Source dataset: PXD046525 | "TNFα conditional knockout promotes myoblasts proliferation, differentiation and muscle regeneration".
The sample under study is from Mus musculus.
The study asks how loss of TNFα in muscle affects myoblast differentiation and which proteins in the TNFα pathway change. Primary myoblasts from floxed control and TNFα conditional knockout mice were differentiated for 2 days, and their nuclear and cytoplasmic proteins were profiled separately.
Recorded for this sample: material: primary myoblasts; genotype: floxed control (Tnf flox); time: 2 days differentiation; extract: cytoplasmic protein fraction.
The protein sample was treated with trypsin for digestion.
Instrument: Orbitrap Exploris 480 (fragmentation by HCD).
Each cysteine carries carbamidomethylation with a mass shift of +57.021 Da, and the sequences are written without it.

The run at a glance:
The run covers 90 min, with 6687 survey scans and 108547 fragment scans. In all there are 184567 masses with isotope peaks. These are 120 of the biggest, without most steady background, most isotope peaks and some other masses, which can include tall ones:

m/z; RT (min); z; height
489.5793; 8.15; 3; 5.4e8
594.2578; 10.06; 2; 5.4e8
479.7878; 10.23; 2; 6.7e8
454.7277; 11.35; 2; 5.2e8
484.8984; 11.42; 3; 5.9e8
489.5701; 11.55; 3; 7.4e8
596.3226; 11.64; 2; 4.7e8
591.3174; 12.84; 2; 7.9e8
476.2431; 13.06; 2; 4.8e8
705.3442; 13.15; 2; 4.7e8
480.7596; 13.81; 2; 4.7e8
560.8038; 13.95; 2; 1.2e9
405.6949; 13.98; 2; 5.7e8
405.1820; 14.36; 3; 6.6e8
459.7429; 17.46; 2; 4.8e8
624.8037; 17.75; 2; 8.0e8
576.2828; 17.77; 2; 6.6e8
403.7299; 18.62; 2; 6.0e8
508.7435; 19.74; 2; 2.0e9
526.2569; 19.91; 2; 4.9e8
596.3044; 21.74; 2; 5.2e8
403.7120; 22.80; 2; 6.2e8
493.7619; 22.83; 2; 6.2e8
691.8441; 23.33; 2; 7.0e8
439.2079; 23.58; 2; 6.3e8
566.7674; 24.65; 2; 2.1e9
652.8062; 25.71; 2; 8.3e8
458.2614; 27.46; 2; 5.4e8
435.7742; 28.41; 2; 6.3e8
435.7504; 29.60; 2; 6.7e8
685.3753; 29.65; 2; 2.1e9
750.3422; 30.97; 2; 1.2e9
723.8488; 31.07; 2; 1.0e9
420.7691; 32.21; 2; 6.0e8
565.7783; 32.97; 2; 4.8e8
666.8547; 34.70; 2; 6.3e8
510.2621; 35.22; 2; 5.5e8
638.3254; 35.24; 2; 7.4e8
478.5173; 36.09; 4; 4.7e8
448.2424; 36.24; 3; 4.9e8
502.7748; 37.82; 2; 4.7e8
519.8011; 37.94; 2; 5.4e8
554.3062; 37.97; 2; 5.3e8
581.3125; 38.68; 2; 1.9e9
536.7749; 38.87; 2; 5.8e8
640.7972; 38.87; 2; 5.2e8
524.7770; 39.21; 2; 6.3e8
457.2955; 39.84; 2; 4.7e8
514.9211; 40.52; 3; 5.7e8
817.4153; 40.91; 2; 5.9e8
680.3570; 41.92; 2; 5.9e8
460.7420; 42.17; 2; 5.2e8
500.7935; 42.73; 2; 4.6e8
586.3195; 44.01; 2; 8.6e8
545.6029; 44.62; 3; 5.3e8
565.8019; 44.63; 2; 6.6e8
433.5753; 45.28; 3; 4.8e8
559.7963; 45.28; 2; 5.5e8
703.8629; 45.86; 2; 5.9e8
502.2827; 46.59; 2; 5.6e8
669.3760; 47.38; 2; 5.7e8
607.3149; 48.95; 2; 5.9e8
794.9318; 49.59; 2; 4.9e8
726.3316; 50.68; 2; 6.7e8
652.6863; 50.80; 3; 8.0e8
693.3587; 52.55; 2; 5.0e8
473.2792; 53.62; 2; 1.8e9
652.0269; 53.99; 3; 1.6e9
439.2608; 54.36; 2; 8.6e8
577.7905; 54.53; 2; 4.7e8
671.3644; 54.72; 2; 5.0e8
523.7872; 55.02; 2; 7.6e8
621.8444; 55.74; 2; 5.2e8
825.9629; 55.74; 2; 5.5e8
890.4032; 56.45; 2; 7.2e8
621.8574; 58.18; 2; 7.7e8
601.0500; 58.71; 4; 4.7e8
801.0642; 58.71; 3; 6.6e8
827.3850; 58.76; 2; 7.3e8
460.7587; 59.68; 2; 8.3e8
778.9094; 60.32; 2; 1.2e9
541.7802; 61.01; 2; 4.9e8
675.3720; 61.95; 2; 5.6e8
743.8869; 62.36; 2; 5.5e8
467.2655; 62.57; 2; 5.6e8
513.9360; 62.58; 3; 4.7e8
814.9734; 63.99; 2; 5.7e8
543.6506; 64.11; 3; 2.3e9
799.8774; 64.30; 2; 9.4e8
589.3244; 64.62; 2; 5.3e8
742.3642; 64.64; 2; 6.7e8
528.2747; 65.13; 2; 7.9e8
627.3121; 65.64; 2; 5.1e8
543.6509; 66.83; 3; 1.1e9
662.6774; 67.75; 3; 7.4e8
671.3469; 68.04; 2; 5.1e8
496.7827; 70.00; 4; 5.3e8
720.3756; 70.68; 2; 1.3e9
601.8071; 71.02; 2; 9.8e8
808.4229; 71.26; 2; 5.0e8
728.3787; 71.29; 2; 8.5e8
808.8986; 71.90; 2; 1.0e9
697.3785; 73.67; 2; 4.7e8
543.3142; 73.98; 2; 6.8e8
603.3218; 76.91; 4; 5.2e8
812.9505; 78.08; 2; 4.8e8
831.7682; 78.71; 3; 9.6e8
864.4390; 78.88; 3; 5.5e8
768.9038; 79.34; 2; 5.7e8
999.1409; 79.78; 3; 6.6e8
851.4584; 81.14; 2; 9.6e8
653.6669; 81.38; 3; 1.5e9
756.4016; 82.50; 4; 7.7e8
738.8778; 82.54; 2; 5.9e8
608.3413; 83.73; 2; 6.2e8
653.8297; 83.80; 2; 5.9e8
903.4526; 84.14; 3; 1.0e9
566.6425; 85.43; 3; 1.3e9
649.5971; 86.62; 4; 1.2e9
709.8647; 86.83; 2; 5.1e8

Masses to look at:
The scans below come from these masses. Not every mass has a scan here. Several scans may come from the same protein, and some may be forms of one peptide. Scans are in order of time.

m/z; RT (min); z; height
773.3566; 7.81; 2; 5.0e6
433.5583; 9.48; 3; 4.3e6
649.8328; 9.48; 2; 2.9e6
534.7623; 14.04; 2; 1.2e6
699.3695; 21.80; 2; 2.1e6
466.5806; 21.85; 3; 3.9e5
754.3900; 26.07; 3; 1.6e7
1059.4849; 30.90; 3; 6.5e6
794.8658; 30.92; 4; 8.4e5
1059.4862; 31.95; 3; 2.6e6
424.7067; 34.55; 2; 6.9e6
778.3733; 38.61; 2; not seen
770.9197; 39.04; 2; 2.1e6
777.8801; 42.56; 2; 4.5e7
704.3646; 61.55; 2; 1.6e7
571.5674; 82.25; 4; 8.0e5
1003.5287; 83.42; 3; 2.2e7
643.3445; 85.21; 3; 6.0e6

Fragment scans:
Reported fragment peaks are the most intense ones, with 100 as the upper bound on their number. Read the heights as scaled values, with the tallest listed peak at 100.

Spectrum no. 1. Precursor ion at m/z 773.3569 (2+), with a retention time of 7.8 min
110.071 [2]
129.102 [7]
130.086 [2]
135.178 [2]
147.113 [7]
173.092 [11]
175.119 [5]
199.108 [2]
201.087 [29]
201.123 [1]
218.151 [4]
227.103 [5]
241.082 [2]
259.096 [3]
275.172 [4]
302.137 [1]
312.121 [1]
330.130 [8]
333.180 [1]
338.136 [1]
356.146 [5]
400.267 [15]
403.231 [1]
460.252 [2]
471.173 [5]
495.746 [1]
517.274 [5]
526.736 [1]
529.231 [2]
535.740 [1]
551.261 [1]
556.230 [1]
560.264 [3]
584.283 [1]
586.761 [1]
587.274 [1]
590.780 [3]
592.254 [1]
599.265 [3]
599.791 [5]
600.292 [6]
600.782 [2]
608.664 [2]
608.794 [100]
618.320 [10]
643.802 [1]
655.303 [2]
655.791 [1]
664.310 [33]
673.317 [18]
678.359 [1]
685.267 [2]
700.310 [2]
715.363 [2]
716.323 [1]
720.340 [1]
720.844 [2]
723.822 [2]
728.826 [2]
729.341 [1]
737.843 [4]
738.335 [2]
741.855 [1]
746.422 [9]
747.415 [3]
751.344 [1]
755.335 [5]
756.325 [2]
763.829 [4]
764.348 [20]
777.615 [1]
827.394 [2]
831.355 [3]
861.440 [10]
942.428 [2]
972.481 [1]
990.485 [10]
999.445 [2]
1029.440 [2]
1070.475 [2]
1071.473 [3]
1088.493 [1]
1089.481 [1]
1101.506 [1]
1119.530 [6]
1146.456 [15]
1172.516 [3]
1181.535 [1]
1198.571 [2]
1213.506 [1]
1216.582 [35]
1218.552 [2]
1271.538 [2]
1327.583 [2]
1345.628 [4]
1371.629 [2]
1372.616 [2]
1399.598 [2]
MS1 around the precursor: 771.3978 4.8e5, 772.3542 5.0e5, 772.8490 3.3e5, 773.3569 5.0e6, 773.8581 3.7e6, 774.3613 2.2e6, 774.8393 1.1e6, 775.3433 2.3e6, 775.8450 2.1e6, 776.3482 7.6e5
Top candidate: AEEPEEDKTGGQGAK
How sure: near certain
Other candidates: none close
Fragment assignments:
m/z 608.794: y12^2+
m/z 1216.582: y12
m/z 664.310: y13-18^2+
m/z 201.087: b2
m/z 764.348: precursor-18^2+
m/z 673.317: y13^2+
m/z 173.092: a2
m/z 861.440: y9
m/z 990.485: y10
m/z 618.320: y7
m/z 746.422: y8
m/z 330.130: b3
m/z 129.102: y1-18
m/z 147.113: y1
m/z 600.292: y12-18^2+ M+1
m/z 1119.530: y11
m/z 227.103: EP internal
m/z 471.173: PEED internal
m/z 356.146: EEP internal
m/z 599.791: y12-18^2+
m/z 517.274: y6
m/z 275.172: y3
m/z 218.151: y2
m/z 737.843: y14^2+
m/z 1345.628: y13
m/z 560.264: y11^2+
m/z 599.265: PEEDK internal
m/z 130.086: y1-17
m/z 199.108: EP-28 internal
m/z 1198.571: y12-18
m/z 1029.440: b9
m/z 685.267: b6
m/z 700.310: b14^2+
m/z 728.826: y14-18^2+
m/z 1271.538: b12
m/z 460.252: y5
m/z 1399.598: b14
m/z 403.231: y4
m/z 495.746: y10^2+
m/z 556.230: b5
m/z 972.481: y10-18
m/z 302.137: a3
m/z 201.123: y2-17
m/z 312.121: b3-18
m/z 551.261: y11-18^2+
m/z 338.136: EEP-18 internal

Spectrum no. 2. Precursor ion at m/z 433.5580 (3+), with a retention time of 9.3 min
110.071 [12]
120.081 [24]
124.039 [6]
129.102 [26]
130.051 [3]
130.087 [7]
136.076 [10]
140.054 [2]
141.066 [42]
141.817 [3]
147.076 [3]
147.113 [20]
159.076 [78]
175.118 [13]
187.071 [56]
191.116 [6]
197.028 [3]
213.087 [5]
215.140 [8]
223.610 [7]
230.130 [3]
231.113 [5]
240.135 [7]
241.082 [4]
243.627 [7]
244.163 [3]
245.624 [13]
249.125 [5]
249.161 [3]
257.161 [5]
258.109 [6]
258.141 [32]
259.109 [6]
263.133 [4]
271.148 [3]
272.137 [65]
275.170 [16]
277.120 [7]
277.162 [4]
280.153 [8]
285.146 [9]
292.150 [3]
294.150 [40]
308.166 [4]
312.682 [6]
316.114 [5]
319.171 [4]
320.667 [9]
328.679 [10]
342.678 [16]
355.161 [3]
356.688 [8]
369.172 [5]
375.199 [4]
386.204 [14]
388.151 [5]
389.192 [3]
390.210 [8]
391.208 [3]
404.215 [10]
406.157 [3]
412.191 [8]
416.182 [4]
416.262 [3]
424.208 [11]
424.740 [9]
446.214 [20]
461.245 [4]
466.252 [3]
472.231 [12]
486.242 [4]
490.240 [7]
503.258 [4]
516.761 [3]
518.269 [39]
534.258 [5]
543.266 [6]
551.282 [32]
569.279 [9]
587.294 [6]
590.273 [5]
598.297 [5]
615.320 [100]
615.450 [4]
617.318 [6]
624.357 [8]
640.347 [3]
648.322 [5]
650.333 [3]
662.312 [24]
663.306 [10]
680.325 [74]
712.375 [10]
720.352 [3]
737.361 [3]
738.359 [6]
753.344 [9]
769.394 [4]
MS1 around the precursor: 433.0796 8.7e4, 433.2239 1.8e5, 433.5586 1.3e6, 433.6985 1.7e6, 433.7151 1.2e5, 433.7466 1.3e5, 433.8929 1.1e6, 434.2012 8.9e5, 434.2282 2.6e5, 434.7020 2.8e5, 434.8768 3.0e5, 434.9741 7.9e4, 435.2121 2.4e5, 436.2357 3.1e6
Top candidate: GPHTPPPPGAAGSR
How sure: near certain
Other candidates: none close
Fragment assignments:
m/z 615.320: y7
m/z 294.150: b6^2+
m/z 518.269: y6
m/z 342.678: b7^2+
m/z 175.118: y1
m/z 245.624: b5^2+
m/z 110.071: imm H
m/z 472.231: b5-18
m/z 712.375: y8
m/z 285.146: b6-18^2+
m/z 569.279: b6-18
m/z 390.210: y4
m/z 356.688: y8^2+
m/z 490.240: b5
m/z 587.294: b6
m/z 598.297: y7-17
m/z 461.245: y5
m/z 319.171: y3
m/z 308.166: y7^2+
m/z 391.208: b8^2+

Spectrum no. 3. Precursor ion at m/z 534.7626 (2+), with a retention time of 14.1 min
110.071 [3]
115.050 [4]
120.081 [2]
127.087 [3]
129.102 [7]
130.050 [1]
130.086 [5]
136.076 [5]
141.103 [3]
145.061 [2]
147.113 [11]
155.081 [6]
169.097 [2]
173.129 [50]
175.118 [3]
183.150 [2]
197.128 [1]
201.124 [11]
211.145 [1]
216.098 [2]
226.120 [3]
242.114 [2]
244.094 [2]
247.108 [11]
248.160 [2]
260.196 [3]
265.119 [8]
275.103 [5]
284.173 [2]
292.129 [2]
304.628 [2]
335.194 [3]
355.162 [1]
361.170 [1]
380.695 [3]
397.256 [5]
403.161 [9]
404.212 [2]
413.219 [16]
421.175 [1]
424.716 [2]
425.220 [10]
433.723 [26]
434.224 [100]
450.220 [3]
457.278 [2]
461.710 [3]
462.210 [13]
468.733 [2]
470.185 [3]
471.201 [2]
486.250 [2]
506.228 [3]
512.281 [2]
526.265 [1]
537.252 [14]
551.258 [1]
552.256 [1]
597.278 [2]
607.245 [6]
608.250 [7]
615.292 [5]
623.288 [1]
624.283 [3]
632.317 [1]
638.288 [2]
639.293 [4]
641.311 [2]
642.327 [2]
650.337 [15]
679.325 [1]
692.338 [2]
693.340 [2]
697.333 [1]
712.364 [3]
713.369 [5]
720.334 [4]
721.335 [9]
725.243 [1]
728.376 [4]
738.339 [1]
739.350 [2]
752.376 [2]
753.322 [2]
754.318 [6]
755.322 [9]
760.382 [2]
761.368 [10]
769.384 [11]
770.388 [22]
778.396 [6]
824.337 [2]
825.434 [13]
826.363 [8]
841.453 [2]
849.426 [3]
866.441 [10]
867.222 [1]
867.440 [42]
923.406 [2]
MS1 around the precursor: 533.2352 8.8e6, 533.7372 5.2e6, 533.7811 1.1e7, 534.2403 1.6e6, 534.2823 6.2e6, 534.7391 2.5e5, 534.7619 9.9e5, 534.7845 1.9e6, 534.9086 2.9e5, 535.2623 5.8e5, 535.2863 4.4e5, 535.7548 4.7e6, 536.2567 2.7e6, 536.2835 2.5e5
Top candidate: GGEPLEMAHK
How sure: very likely
Other candidates: none close
Fragment assignments:
m/z 413.219: y7^2+
m/z 825.434: y7
m/z 147.113: y1
m/z 129.102: y1-18
m/z 130.086: y1-17
m/z 615.292: y5
m/z 115.050: b2
m/z 728.376: y6
m/z 110.071: imm H
m/z 461.710: b9^2+
m/z 244.094: b3
m/z 404.212: y7-18^2+
m/z 216.098: a3
m/z 284.173: y2
m/z 486.250: y4
m/z 468.733: y8-18^2+
m/z 597.278: y5-18
Probably co-isolated: SLPGAEDHIK, 2+, precursor 533.78. Ions: b2 201.124, y2 260.196, y3 397.256, y4 512.281, y6 712.364, y7 769.384, y8 866.441

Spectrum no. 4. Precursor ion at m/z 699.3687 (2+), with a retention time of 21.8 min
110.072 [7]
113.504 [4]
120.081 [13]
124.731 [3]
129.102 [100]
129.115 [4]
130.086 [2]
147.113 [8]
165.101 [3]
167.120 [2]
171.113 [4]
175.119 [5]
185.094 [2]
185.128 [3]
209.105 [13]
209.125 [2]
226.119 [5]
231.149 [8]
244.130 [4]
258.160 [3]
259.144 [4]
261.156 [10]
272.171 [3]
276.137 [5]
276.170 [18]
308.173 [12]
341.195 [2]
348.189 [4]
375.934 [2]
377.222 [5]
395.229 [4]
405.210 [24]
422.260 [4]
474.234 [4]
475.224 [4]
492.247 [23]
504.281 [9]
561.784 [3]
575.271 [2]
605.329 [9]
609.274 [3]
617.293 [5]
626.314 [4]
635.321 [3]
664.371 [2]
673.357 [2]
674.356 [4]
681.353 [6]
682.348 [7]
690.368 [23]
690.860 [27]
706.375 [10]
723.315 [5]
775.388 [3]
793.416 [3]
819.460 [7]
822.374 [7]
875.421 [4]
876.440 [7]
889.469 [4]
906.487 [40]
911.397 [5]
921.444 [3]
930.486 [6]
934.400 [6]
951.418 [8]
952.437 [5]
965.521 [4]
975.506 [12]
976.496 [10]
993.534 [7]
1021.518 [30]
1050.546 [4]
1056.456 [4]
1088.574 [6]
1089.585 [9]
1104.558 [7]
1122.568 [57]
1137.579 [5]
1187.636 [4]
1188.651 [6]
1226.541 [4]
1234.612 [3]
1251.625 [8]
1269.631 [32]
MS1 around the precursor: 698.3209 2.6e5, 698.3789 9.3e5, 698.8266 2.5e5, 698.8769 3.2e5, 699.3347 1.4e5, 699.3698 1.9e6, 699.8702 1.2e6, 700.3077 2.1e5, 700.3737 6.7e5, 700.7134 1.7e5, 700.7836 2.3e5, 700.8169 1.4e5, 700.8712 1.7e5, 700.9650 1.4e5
Top candidate: KFTN(+0.98)SLTTVGSNK
How sure: near certain
Other candidates: none close
Fragment assignments:
m/z 129.102: y1-18
m/z 1122.568: y11
m/z 906.487: y9
m/z 1269.631: y12
m/z 1021.518: y10
m/z 690.860: precursor-17^2+
m/z 405.210: y4
m/z 492.247: b4
m/z 690.368: precursor-18^2+
m/z 276.170: b2
m/z 120.081: imm F
m/z 975.506: b9-18
m/z 261.156: y2
m/z 976.496: b9-17
m/z 706.375: y7
m/z 504.281: y5
m/z 605.329: y6
m/z 1251.625: b12
m/z 147.113: y1
m/z 876.440: b8-18
m/z 1104.558: y11-18
m/z 819.460: y8
m/z 993.534: b9
m/z 1137.579: b11
m/z 377.222: b3
m/z 475.224: b4-17
m/z 259.144: b2-17
m/z 626.314: b12^2+
m/z 348.189: y3
m/z 474.234: b4-18
m/z 889.469: y9-17
m/z 1050.546: b10
m/z 674.356: b6-18
m/z 244.130: y2-17
m/z 1234.612: b12-17
m/z 258.160: b2-18
m/z 561.784: y11^2+
m/z 635.321: y12^2+
m/z 793.416: b7
m/z 130.086: y1-17

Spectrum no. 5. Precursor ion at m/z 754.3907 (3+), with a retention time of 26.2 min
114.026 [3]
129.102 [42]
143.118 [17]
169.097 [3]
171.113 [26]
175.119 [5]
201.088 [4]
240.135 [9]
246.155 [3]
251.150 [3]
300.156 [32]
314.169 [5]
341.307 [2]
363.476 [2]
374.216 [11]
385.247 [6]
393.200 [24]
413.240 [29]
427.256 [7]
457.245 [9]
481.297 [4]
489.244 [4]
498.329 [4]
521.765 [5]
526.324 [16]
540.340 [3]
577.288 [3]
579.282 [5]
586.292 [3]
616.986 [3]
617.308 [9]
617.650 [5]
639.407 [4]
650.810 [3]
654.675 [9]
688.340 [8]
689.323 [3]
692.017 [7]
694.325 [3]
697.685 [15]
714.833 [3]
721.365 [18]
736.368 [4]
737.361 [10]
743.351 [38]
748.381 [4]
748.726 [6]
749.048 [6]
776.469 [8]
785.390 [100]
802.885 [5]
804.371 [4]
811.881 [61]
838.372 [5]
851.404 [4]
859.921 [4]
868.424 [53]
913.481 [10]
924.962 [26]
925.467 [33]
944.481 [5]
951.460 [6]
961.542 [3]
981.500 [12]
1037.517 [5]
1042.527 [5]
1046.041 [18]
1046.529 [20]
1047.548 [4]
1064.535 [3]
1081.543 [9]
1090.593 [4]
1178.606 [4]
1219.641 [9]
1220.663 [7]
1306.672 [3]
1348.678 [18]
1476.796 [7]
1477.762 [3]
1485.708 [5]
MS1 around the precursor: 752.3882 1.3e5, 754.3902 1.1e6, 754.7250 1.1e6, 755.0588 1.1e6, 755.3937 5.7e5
Top candidate: VAELILHGQEEEKPAQDQAR
How sure: near certain
Other candidates: none close
Fragment assignments:
m/z 785.390: y7
m/z 811.881: y14^2+
m/z 868.424: y15^2+
m/z 743.351: y13^2+
m/z 925.467: y16^2+ M+1
m/z 300.156: b3
m/z 413.240: b4
m/z 924.962: y16^2+
m/z 171.113: b2
m/z 393.200: y7^2+
m/z 1348.678: b12
m/z 721.365: y19^3+
m/z 1046.041: y18^2+
m/z 143.118: a2
m/z 526.324: b5
m/z 697.685: y18^3+
m/z 981.500: y17^2+
m/z 374.216: y3
m/z 913.481: y8
m/z 1219.641: b11
m/z 654.675: y17^3+
m/z 1081.543: y19^2+
m/z 617.308: y5
m/z 457.245: y8^2+
m/z 776.469: b7
m/z 688.340: y6
m/z 427.256: AELI internal
m/z 1476.796: b13
m/z 385.247: a4
m/z 748.726: precursor-17^3+
m/z 944.481: b17^2+
m/z 521.765: y9^2+
m/z 1042.527: y9
m/z 314.169: AEL internal
m/z 175.119: y1
m/z 1485.708: y13
m/z 802.885: y14-18^2+
m/z 1037.517: y18-17^2+
m/z 489.244: y4
m/z 1090.593: b10
m/z 639.407: b6
m/z 859.921: y15-17^2+
m/z 201.088: AE internal
m/z 748.381: precursor-18^3+
m/z 498.329: a5
m/z 961.542: b9
m/z 577.288: y10-18^2+
m/z 650.810: y11^2+
m/z 586.292: y10^2+
m/z 251.150: LH internal
m/z 246.155: y2
m/z 169.097: PA internal
m/z 714.833: y12^2+

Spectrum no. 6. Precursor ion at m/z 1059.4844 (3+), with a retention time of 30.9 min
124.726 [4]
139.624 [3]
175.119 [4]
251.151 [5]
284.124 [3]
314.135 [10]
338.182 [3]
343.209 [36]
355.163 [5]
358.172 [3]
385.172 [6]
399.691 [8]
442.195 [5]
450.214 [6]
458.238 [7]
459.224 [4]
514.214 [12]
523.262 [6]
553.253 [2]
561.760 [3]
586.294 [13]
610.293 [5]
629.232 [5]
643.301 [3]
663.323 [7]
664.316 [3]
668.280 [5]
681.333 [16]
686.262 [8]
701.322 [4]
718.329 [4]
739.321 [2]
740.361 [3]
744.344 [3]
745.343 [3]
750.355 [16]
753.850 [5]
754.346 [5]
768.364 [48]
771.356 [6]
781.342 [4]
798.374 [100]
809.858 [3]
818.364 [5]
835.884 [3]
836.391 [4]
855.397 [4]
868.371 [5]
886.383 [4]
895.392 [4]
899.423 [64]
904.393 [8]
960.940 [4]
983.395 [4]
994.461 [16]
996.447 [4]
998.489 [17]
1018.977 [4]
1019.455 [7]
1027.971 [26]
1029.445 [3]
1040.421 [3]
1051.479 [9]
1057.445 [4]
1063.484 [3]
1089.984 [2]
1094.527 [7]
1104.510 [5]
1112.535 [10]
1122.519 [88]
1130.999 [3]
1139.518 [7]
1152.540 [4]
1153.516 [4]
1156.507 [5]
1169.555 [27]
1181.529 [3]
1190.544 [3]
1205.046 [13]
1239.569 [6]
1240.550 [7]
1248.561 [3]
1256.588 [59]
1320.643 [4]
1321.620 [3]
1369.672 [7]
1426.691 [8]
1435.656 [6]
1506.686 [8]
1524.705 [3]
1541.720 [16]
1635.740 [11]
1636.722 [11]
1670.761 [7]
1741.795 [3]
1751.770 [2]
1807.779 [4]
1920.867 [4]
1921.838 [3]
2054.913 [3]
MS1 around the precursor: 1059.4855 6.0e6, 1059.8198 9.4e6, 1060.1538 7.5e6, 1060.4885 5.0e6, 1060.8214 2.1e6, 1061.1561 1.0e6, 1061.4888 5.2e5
Top candidate: IHSANSASPEGAPTDAEN(+0.98)GISGNVTPDQDPAR
How sure: near certain
Other candidates: none close
Fragment assignments:
m/z 798.374: y7
m/z 1122.519: b12
m/z 899.423: y8
m/z 1256.588: y12
m/z 768.364: b8
m/z 343.209: y3
m/z 1169.555: y11
m/z 1027.971: y20^2+
m/z 998.489: y9
m/z 1541.720: y15
m/z 750.355: b8-18
m/z 994.461: b10
m/z 681.333: b7
m/z 586.294: y5
m/z 1205.046: y24^2+
m/z 514.214: PTDAE internal
m/z 1635.740: b17
m/z 1112.535: y10
m/z 314.135: SPE internal
m/z 1051.479: b11
m/z 399.691: y7^2+
m/z 904.393: b19^2+
m/z 1426.691: y14
m/z 1506.686: b16
m/z 1369.672: y13
m/z 1019.455: y20-17^2+
m/z 458.238: y4
m/z 1139.518: b24^2+
m/z 1670.761: y16
m/z 663.323: b7-18
m/z 1094.527: y10-18
m/z 1239.569: y12-17
m/z 450.214: y8^2+
m/z 523.262: b5
m/z 385.172: ASPE internal
m/z 771.356: y15^2+
m/z 1435.656: b15
m/z 754.346: b16^2+ M+1
m/z 818.364: b17^2+
m/z 1156.507: y23^2+
m/z 355.163: PEGA internal
m/z 753.850: b16^2+
m/z 1104.510: b12-18
m/z 610.293: b6
m/z 251.151: b2
m/z 442.195: TPDQ internal
m/z 1807.779: b19
m/z 895.392: b19-18^2+
m/z 701.322: y6
m/z 175.119: y1
m/z 781.342: y7-17
m/z 960.940: b20^2+
m/z 1920.867: b20
m/z 836.391: y16^2+ M+1
m/z 718.329: b15^2+
m/z 1152.540: y11-17
m/z 835.884: y16^2+
m/z 284.124: PEG internal
m/z 1181.529: b25-17^2+
m/z 809.858: b17-17^2+
m/z 1130.999: b24-17^2+
m/z 1741.795: y17
m/z 2054.913: y20
m/z 358.172: SGNV internal
m/z 561.760: b12^2+
m/z 1063.484: y21^2+
m/z 1248.561: y25^2+
m/z 1524.705: y15-17
m/z 338.182: b3
m/z 1089.984: b23^2+
m/z 553.253: b12-17^2+

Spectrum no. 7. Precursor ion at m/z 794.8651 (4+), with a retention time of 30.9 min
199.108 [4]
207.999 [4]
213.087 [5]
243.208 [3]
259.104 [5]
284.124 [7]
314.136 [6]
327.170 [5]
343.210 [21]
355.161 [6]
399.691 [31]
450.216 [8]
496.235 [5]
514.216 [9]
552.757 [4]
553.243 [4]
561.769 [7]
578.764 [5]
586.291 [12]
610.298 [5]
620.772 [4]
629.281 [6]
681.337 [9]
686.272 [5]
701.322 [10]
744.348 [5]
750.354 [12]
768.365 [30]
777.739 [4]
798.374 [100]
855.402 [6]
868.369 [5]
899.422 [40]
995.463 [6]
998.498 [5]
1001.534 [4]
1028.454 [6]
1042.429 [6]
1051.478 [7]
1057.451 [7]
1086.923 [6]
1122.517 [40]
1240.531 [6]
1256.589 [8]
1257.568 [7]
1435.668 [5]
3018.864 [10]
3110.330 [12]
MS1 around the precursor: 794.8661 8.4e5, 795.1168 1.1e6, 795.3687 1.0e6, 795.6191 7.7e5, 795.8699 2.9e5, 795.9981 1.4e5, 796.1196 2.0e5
Same neutral mass as scan 6, in a different charge state and at about the same time. Recurring here: that scan's y5, y6, y7, y7^2+, y8, y8^2+, y9 and y12.
Top candidate: IHSANSASPEGAPTDAEN(+0.98)GISGNVTPDQDPAR
How sure: likely
Other candidates: IHSANSASPEGAPTDAENGISGN(+0.98)VTPDQDPAR - long shot
Fragment assignments (best match):
m/z 798.374: y7
m/z 1122.517: b12
m/z 899.422: y8
m/z 399.691: y7^2+
m/z 768.365: b8
m/z 343.210: y3
m/z 750.354: b8-18
m/z 586.291: y5
m/z 701.322: y6
m/z 514.216: PTDAE internal
m/z 681.337: b7
m/z 1256.589: y12
m/z 450.216: y8^2+
m/z 1051.478: b11
m/z 284.124: PEG internal
m/z 561.769: b12^2+
m/z 355.161: PEGA internal
m/z 314.136: SPE internal
m/z 259.104: SGN internal
m/z 998.498: y9
m/z 610.298: b6
m/z 1435.668: b15
m/z 213.087: PD internal
m/z 199.108: PT internal
m/z 552.757: b12-18^2+
m/z 553.243: b12-17^2+

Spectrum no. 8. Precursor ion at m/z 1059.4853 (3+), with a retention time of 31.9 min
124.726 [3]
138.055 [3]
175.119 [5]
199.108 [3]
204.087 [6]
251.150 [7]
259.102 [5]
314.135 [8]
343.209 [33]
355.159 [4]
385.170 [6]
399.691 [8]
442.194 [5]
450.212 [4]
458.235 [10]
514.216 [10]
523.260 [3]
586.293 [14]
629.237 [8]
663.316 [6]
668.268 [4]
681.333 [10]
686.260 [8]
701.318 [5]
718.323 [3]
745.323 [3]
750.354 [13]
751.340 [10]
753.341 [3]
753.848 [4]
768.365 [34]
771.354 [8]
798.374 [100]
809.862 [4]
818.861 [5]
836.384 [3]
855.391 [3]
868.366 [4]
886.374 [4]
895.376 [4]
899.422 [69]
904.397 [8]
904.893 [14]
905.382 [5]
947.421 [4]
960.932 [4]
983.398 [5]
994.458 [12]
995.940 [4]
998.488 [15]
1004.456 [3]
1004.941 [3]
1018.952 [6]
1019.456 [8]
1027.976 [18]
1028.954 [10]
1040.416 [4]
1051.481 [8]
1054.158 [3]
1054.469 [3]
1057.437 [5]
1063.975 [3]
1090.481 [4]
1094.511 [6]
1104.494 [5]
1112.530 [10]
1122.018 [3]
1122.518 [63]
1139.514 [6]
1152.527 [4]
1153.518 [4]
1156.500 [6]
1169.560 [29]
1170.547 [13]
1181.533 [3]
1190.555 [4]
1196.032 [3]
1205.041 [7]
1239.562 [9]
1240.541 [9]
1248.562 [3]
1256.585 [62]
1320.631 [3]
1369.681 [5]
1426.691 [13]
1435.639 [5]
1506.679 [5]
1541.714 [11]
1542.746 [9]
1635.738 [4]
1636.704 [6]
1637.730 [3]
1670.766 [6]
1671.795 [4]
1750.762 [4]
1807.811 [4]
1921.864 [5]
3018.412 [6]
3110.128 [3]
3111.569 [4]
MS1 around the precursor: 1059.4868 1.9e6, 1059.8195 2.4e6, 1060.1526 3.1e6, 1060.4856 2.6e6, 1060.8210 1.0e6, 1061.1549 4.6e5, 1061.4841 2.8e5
The same precursor as scan 6. The peaks in common include that scan's y14, y15, y15^2+, y16, y20^2+, y23^2+, y24^2+ and y25^2+.
Top candidate: IHSANSASPEGAPTDAEN(+0.98)GISGNVTPDQDPAR
How sure: near certain
Other candidates: none close
Fragment assignments:
m/z 798.374: y7
m/z 899.422: y8
m/z 1122.518: b12
m/z 1256.585: y12
m/z 768.365: b8
m/z 343.209: y3
m/z 1169.560: y11
m/z 1027.976: y20^2+
m/z 998.488: y9
m/z 904.893: b19^2+ M+1
m/z 586.293: y5
m/z 1426.691: y14
m/z 750.354: b8-18
m/z 994.458: b10
m/z 1541.714: y15
m/z 681.333: b7
m/z 1112.530: y10
m/z 751.340: b8-17
m/z 514.216: PTDAE internal
m/z 458.235: y4
m/z 1239.562: y12-17
m/z 904.397: b19^2+
m/z 1019.456: y20-17^2+
m/z 399.691: y7^2+
m/z 314.135: SPE internal
m/z 629.237: PTDAEN(+0.98) internal
m/z 771.354: y15^2+
m/z 1051.481: b11
m/z 1205.041: y24^2+
m/z 251.150: b2
m/z 1139.514: b24^2+
m/z 1094.511: y10-18
m/z 1018.952: y20-18^2+
m/z 1670.766: y16
m/z 385.170: ASPE internal
m/z 1156.500: y23^2+
m/z 663.316: b7-18
m/z 442.194: TPDQ internal
m/z 1506.679: b16
m/z 175.119: y1
m/z 1369.681: y13
m/z 1104.494: b12-18
m/z 701.318: y6
m/z 259.102: SGN internal
m/z 1435.639: b15
m/z 753.848: b16^2+
m/z 1635.738: b17
m/z 1750.762: b18
m/z 960.932: b20^2+
m/z 995.940: b21-17^2+
m/z 450.212: y8^2+
m/z 895.376: b19-18^2+
m/z 355.159: PEGA internal
m/z 809.862: b17-17^2+
m/z 1152.527: y11-17
m/z 1320.631: b14
m/z 1004.456: b21^2+
m/z 718.323: b15^2+
m/z 1054.469: y21-18^2+
m/z 1181.533: b25-17^2+
m/z 199.108: PT internal
m/z 745.323: b16-17^2+
m/z 1196.032: y24-18^2+
m/z 1248.562: y25^2+
m/z 523.260: b5

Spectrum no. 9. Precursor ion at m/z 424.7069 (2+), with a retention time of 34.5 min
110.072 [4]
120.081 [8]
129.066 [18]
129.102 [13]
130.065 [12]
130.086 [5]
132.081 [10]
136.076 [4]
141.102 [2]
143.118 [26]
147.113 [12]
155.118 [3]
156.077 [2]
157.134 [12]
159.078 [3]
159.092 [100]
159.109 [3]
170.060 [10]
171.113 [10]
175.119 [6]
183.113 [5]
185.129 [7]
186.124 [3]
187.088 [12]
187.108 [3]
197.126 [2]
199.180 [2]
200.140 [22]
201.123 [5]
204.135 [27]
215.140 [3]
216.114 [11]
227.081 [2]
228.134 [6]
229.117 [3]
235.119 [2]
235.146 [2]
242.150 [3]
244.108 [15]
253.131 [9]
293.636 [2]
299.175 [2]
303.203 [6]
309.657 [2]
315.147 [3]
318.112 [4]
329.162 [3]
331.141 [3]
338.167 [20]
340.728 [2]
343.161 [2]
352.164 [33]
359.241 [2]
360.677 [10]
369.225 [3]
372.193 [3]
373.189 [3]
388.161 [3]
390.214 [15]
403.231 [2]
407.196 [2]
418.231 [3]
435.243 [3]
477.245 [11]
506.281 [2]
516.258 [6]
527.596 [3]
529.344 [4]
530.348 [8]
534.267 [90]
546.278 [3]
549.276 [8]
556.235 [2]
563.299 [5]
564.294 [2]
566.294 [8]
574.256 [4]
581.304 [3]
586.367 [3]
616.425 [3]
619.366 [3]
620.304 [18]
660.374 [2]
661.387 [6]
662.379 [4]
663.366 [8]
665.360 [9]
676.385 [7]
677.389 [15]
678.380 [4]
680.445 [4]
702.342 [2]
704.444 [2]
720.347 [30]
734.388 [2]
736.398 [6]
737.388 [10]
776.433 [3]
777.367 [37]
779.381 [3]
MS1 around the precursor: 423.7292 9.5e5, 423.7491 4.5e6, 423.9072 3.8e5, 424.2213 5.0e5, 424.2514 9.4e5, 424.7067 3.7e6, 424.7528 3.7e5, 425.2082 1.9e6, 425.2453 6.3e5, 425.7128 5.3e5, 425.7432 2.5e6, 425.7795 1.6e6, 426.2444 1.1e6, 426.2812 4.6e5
Top candidate: AGWGSWGK
How sure: near certain
Other candidates: none close
Fragment assignments:
m/z 159.092: imm W
m/z 534.267: y5
m/z 777.367: y7
m/z 352.164: y6-17^2+
m/z 720.347: y6
m/z 204.135: y2
m/z 129.066: b2
m/z 244.108: GW internal
m/z 390.214: y3
m/z 129.102: y1-18
m/z 147.113: y1
m/z 477.245: y4
m/z 216.114: GW-28 internal
m/z 360.677: y6^2+
m/z 516.258: y5-18
m/z 130.086: y1-17
m/z 331.141: WGS internal
m/z 373.189: y3-17
m/z 186.124: y2-18
m/z 388.161: GWGS internal
m/z 187.108: y2-17
m/z 315.147: b3
m/z 702.342: y6-18

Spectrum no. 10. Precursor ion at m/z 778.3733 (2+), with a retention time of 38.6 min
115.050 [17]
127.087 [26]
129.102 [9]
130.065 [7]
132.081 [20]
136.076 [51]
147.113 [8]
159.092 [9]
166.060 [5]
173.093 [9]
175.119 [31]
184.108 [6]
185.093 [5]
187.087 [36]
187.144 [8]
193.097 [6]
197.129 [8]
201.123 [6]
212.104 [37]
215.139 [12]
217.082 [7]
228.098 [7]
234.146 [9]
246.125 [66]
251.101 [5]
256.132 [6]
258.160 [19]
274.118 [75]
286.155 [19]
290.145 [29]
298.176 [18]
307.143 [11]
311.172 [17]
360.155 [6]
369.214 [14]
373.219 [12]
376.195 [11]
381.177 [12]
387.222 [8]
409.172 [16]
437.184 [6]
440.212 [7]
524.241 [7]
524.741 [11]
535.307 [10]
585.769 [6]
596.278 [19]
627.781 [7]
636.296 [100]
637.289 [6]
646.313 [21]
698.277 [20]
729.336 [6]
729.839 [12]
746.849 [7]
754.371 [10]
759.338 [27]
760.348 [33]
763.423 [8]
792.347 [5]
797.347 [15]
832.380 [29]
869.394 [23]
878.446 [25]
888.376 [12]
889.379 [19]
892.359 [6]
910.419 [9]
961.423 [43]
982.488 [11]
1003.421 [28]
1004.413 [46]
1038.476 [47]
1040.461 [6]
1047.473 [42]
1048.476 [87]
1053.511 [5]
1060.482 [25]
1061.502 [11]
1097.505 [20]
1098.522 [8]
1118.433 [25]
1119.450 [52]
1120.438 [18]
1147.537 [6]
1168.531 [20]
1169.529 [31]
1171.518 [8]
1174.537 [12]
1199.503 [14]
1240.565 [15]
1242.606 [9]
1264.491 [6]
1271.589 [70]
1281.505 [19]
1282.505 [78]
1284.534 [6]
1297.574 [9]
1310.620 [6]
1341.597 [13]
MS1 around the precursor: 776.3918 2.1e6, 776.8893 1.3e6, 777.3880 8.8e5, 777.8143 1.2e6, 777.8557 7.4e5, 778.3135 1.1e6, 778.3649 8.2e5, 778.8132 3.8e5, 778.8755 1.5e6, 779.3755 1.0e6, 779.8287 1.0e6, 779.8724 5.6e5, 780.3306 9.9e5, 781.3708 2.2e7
Top candidate: LTTAMCN(+0.98)EVTSLSK
How sure: near certain
Other candidates: none close
Fragment assignments:
m/z 1038.476: y9
m/z 1004.413: b9-17
m/z 1169.529: y10
m/z 1003.421: b9-18
m/z 878.446: y8
m/z 298.176: b3-18
m/z 1240.565: y11
m/z 369.214: b4-18
m/z 1341.597: y12
m/z 215.139: b2
m/z 535.307: y5
m/z 234.146: y2
m/z 129.102: y1-18
m/z 197.129: b2-18
m/z 387.222: b4
m/z 187.144: a2
m/z 763.423: y7
m/z 147.113: y1

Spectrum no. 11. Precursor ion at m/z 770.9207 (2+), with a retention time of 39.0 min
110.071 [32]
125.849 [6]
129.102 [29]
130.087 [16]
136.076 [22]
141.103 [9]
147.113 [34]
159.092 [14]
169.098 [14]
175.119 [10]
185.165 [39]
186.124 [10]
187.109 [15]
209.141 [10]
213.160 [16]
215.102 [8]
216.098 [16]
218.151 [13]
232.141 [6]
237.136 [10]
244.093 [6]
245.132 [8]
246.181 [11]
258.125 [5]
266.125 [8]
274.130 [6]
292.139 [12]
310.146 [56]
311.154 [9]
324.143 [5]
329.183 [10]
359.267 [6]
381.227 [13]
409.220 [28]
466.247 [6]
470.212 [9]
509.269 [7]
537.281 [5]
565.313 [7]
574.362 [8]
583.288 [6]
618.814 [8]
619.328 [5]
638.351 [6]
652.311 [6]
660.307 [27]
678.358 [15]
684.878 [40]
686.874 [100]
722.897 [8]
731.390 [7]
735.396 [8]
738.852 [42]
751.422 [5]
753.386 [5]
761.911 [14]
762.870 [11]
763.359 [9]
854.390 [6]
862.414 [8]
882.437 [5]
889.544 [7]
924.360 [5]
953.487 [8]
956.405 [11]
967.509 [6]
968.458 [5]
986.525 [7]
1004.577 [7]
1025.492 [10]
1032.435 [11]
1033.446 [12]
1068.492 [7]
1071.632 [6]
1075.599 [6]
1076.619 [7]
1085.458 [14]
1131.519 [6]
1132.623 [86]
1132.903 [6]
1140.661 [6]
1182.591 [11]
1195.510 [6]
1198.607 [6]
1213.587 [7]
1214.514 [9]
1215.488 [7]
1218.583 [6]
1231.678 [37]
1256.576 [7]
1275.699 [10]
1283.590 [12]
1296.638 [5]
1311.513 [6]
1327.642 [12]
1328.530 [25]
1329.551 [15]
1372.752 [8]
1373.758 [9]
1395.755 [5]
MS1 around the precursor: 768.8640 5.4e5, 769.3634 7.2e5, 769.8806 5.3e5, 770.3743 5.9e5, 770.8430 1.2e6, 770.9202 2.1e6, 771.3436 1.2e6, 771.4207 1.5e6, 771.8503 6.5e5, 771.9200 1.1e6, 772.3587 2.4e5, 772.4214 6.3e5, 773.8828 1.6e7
Top candidate: ATHVGADTTLSQIVK
How sure: near certain
Other candidates: none close
Fragment assignments:
m/z 1132.623: y11
m/z 310.146: b3
m/z 684.878: y13^2+
m/z 1231.678: y12
m/z 147.113: y1
m/z 110.071: imm H
m/z 129.102: y1-18
m/z 409.220: b4
m/z 130.087: y1-17
m/z 761.911: precursor-18^2+
m/z 381.227: a4
m/z 292.139: b3-18
m/z 1182.591: b12
m/z 246.181: y2
m/z 329.183: LSQ internal
m/z 735.396: y14^2+
m/z 574.362: y5
m/z 889.544: y8
m/z 1004.577: y9
m/z 1075.599: y10
m/z 466.247: b5
m/z 854.390: b9
m/z 583.288: b12-17^2+
m/z 359.267: y3
m/z 244.093: GAD internal
m/z 652.311: b7
m/z 537.281: b6

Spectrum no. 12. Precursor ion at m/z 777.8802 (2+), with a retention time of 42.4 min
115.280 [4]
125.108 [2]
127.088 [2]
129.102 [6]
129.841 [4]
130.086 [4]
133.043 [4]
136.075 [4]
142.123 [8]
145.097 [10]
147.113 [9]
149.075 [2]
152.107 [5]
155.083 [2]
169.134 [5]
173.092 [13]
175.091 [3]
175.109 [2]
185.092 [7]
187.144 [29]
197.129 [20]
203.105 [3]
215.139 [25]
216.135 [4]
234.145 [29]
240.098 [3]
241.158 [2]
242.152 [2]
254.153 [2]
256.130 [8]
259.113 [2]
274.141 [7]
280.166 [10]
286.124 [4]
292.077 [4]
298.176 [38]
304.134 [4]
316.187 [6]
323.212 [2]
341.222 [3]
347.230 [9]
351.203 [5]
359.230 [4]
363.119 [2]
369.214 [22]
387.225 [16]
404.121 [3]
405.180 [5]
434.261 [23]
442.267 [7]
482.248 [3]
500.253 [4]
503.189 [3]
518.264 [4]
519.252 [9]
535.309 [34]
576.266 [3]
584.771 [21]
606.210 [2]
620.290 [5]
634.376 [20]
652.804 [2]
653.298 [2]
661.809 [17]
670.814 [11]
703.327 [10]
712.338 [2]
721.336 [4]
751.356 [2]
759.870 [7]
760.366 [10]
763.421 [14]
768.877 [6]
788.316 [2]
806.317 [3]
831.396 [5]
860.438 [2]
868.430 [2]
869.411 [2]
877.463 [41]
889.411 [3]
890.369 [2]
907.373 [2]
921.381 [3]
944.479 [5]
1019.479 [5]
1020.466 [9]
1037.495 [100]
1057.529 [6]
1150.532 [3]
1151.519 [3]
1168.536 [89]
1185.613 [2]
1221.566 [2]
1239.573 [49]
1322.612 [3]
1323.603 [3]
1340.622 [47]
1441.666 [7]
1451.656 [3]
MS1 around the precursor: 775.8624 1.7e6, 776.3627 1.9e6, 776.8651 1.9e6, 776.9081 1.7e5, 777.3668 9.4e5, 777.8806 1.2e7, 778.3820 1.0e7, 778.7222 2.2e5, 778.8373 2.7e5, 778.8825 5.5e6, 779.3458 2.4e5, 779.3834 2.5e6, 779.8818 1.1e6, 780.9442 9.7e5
Compared with scan 10, this peptide measures about 0.99 Da lighter. The peaks in common include that scan's b2, b4, y1, y2, y5 and y7. Moved by the same mass: that scan's y8 to 877.463, y9 to 1037.495, y10 to 1168.536, y11 to 1239.573, y12 to 1340.622.
Top candidate: LTTAMCNEVTSLSK
How sure: near certain
Other candidates: none close
Fragment assignments:
m/z 1037.495: y9
m/z 1168.536: y10
m/z 1239.573: y11
m/z 1340.622: y12
m/z 877.463: y8
m/z 298.176: b3-18
m/z 535.309: y5
m/z 234.145: y2
m/z 187.144: a2
m/z 215.139: b2
m/z 434.261: y4
m/z 369.214: b4-18
m/z 584.771: y10^2+
m/z 634.376: y6
m/z 197.129: b2-18
m/z 661.809: y12-18^2+
m/z 387.225: b4
m/z 763.421: y7
m/z 173.092: TA internal
m/z 670.814: y12^2+
m/z 145.097: TA-28 internal
m/z 519.252: y9^2+
m/z 147.113: y1
m/z 347.230: y3
m/z 256.130: TTA-18 internal
m/z 185.092: TT-18 internal
m/z 1441.666: y13
m/z 274.141: TTA internal
m/z 768.877: precursor-18^2+
m/z 129.102: y1-18
m/z 316.187: b3
m/z 620.290: y11^2+
m/z 1019.479: y9-18
m/z 405.180: TTAM internal
m/z 721.336: y13^2+
m/z 359.230: a4
m/z 130.086: y1-17
m/z 216.135: y2-18
m/z 292.077: MC internal
m/z 518.264: b5
m/z 500.253: b5-18
m/z 304.134: TAM internal
m/z 133.043: imm C(cam)
m/z 286.124: TAM-18 internal
m/z 404.121: CNE internal
m/z 1151.519: y10-17
m/z 921.381: b8
m/z 503.189: CNEV internal
m/z 203.105: TT internal
m/z 1323.603: y12-17
m/z 1322.612: y12-18
m/z 1150.532: y10-18
m/z 860.438: y8-17
m/z 175.109: TT-28 internal
m/z 1221.566: y11-18
m/z 155.083: TA-18 internal
m/z 712.338: y13-18^2+
m/z 363.119: AMC internal

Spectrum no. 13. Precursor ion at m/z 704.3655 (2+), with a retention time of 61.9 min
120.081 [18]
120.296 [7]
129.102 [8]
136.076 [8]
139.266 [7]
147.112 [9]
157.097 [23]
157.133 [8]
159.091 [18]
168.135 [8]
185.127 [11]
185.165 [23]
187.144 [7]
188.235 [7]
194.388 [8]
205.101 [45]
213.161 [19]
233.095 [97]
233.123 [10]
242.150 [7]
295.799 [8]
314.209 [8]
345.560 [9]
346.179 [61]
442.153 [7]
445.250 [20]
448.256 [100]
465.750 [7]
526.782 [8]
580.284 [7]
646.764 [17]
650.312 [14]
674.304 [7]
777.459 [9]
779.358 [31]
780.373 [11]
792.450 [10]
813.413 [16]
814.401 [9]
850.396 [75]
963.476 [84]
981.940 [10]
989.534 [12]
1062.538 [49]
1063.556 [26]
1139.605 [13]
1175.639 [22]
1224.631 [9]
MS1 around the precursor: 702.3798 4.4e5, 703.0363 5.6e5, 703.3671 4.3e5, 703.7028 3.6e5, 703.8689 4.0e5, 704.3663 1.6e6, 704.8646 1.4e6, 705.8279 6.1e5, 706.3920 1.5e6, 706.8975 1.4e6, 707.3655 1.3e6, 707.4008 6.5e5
Top candidate: TMIVLAESDPGFK
How sure: near certain
Other candidates: none close
Fragment assignments:
m/z 448.256: y4
m/z 233.095: b2
m/z 963.476: y9
m/z 850.396: y8
m/z 346.179: b3
m/z 1062.538: y10
m/z 205.101: a2
m/z 779.358: y7
m/z 185.165: IV-28 internal
m/z 1175.639: y11
m/z 445.250: b4
m/z 213.161: IV internal
m/z 120.081: imm F
m/z 650.312: y6
m/z 185.127: LA internal
m/z 147.112: y1
m/z 157.133: LA-28 internal
m/z 129.102: y1-18

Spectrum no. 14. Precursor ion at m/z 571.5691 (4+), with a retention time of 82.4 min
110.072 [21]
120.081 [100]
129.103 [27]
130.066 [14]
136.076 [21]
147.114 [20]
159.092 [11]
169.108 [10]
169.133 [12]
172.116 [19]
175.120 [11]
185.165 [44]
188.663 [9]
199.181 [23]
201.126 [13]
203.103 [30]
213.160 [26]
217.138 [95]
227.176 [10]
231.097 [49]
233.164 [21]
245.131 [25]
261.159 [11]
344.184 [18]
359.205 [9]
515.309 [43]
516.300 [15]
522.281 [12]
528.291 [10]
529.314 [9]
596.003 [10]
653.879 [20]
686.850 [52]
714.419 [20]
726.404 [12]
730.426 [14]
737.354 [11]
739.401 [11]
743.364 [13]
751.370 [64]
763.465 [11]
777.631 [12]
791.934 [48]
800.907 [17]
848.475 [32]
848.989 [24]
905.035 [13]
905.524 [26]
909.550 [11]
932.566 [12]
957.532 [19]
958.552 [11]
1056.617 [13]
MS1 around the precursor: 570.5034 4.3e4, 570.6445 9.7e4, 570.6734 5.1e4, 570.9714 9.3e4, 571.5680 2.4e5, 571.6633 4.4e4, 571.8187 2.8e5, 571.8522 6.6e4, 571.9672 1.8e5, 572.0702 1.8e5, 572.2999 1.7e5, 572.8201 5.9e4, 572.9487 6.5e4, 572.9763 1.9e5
Top candidate: MLTELLFELHVAATPDKLNK
How sure: near certain
Other candidates: none close
Fragment assignments:
m/z 120.081: imm F
m/z 217.138: a2
m/z 791.934: y14^2+
m/z 848.475: b7
m/z 129.103: y1-18
m/z 245.131: b2
m/z 110.072: imm H
m/z 147.114: y1
m/z 714.419: y6
m/z 653.879: y12^2+
m/z 957.532: y9
m/z 344.184: LTE internal
m/z 905.035: y16^2+
m/z 1056.617: y10
m/z 261.159: y2
m/z 528.291: y14^3+

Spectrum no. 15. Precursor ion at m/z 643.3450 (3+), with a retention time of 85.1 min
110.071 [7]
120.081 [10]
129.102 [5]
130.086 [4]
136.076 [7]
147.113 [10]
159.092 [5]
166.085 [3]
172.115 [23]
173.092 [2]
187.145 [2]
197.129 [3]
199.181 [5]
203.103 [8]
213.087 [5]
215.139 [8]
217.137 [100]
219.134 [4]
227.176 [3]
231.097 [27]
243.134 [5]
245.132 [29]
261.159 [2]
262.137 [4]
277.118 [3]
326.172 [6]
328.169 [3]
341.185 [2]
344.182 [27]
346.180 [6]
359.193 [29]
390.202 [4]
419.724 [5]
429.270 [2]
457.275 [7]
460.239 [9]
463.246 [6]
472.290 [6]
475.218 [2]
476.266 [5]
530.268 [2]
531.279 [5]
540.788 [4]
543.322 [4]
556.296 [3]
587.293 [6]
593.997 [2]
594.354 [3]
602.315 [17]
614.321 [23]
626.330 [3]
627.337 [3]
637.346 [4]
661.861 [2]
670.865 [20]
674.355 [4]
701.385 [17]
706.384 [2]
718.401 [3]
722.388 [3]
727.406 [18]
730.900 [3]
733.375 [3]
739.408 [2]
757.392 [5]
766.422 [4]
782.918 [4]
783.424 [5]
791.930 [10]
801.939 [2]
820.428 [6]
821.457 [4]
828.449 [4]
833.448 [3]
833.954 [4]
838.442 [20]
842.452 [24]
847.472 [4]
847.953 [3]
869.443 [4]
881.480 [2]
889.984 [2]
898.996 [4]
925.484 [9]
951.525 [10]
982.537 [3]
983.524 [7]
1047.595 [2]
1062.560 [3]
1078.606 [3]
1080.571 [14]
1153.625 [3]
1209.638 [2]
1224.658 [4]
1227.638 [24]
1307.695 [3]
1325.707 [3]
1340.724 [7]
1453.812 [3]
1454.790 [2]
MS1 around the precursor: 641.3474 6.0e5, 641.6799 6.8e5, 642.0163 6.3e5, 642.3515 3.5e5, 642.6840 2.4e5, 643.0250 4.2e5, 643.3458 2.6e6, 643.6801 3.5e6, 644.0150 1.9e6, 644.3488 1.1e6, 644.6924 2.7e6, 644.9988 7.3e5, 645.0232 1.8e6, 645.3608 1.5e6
Against scan 14, the neutral mass is about 355.23 Da lighter. Recurring here: scan 14's b2 and y1. Shifted by that mass, divided by the ion's charge: scan 14's y6 to 359.193 (y3 here), y12^2+ to 476.266 (y9^2+ here), y16^2+ to 727.406 (y13^2+ here).
Top candidate: MLTELLFELHVAATPDK
How sure: near certain
Other candidates: none close
Fragment assignments:
m/z 217.137: a2
m/z 245.132: b2
m/z 359.193: y3
m/z 344.182: LTE internal
m/z 231.097: TE internal
m/z 842.452: y15^2+
m/z 1227.638: b10
m/z 614.321: b10^2+
m/z 670.865: y12^2+
m/z 838.442: y8
m/z 727.406: y13^2+
m/z 602.315: y6
m/z 701.385: b6
m/z 1080.571: y10
m/z 951.525: y9
m/z 791.930: y14^2+
m/z 147.113: y1
m/z 120.081: imm F
m/z 460.239: y4
m/z 215.139: LT internal
m/z 203.103: TE-28 internal
m/z 1340.724: y12
m/z 110.071: imm H
m/z 820.428: y8-18
m/z 346.180: b3
m/z 326.172: LTE-18 internal
m/z 476.266: y9^2+
m/z 213.087: PD internal
m/z 243.134: EL internal
m/z 531.279: y5
m/z 129.102: y1-18
m/z 199.181: LL-28 internal
m/z 783.424: y14-17^2+
m/z 419.724: y8^2+
m/z 637.346: precursor-18^3+
m/z 782.918: y14-18^2+
m/z 130.086: y1-17
m/z 898.996: y16^2+
m/z 262.137: y2
m/z 540.788: y10^2+
m/z 833.954: b15^2+
m/z 390.202: LFE internal
m/z 328.169: b3-18
m/z 227.176: LL internal
m/z 718.401: y13-18^2+
m/z 197.129: LT-18 internal
m/z 1062.560: y10-18
m/z 277.118: FE internal
m/z 833.448: y15-18^2+
m/z 1453.812: y13
m/z 261.159: LF internal
m/z 1209.638: b10-18
m/z 475.218: b4
m/z 661.861: y12-18^2+
m/z 173.092: AT internal
m/z 187.145: LT-28 internal
m/z 889.984: y16-18^2+
m/z 341.185: y3-18

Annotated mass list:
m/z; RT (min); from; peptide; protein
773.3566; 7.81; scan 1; AEEPEEDKTGGQGAK; Fam114a1
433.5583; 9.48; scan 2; GPHTPPPPGAAGSR; Fam114a1
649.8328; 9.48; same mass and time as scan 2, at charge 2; GPHTPPPPGAAGSR; Fam114a1
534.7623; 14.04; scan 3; GGEPLEMAHK; Atp7a
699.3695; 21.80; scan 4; KFTN(+0.98)SLTTVGSNK; Fam114a1
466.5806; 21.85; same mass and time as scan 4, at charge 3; KFTN(+0.98)SLTTVGSNK; Fam114a1
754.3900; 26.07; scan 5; VAELILHGQEEEKPAQDQAR; Fam114a1
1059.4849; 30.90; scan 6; IHSANSASPEGAPTDAEN(+0.98)GISGNVTPDQDPAR; Fam114a1
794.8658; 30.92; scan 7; IHSANSASPEGAPTDAEN(+0.98)GISGNVTPDQDPAR (uncertain); Fam114a1
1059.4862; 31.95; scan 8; IHSANSASPEGAPTDAEN(+0.98)GISGNVTPDQDPAR; Fam114a1
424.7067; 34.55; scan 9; AGWGSWGK; Fam114a1
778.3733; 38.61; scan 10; LTTAMCN(+0.98)EVTSLSK; Fam114a1
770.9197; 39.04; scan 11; ATHVGADTTLSQIVK; Atp7a
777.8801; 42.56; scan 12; LTTAMCNEVTSLSK; Fam114a1
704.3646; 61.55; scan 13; TMIVLAESDPGFK; Fam114a1
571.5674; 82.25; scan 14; MLTELLFELHVAATPDKLNK; Fam114a1
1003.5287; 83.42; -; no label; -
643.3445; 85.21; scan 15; MLTELLFELHVAATPDK; Fam114a1

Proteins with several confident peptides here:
- Scans 1, 2, 4, 5, 6, 7, 8, 9, 10, 12, 13, 14 and 15: 10 peptides of Protein Noxp20 (Fam114a1, Q9D281). These scans cover residues 128-135, 162-207, 239-251, 369-388, 425-439, 466-485 and 490-516 of its 569 residues.
- Scans 3 and 11: 2 peptides of Copper-transporting ATPase 1 (Atp7a, Q64430). These scans cover residues 895-909 and 1019-1028 of its 1491 residues.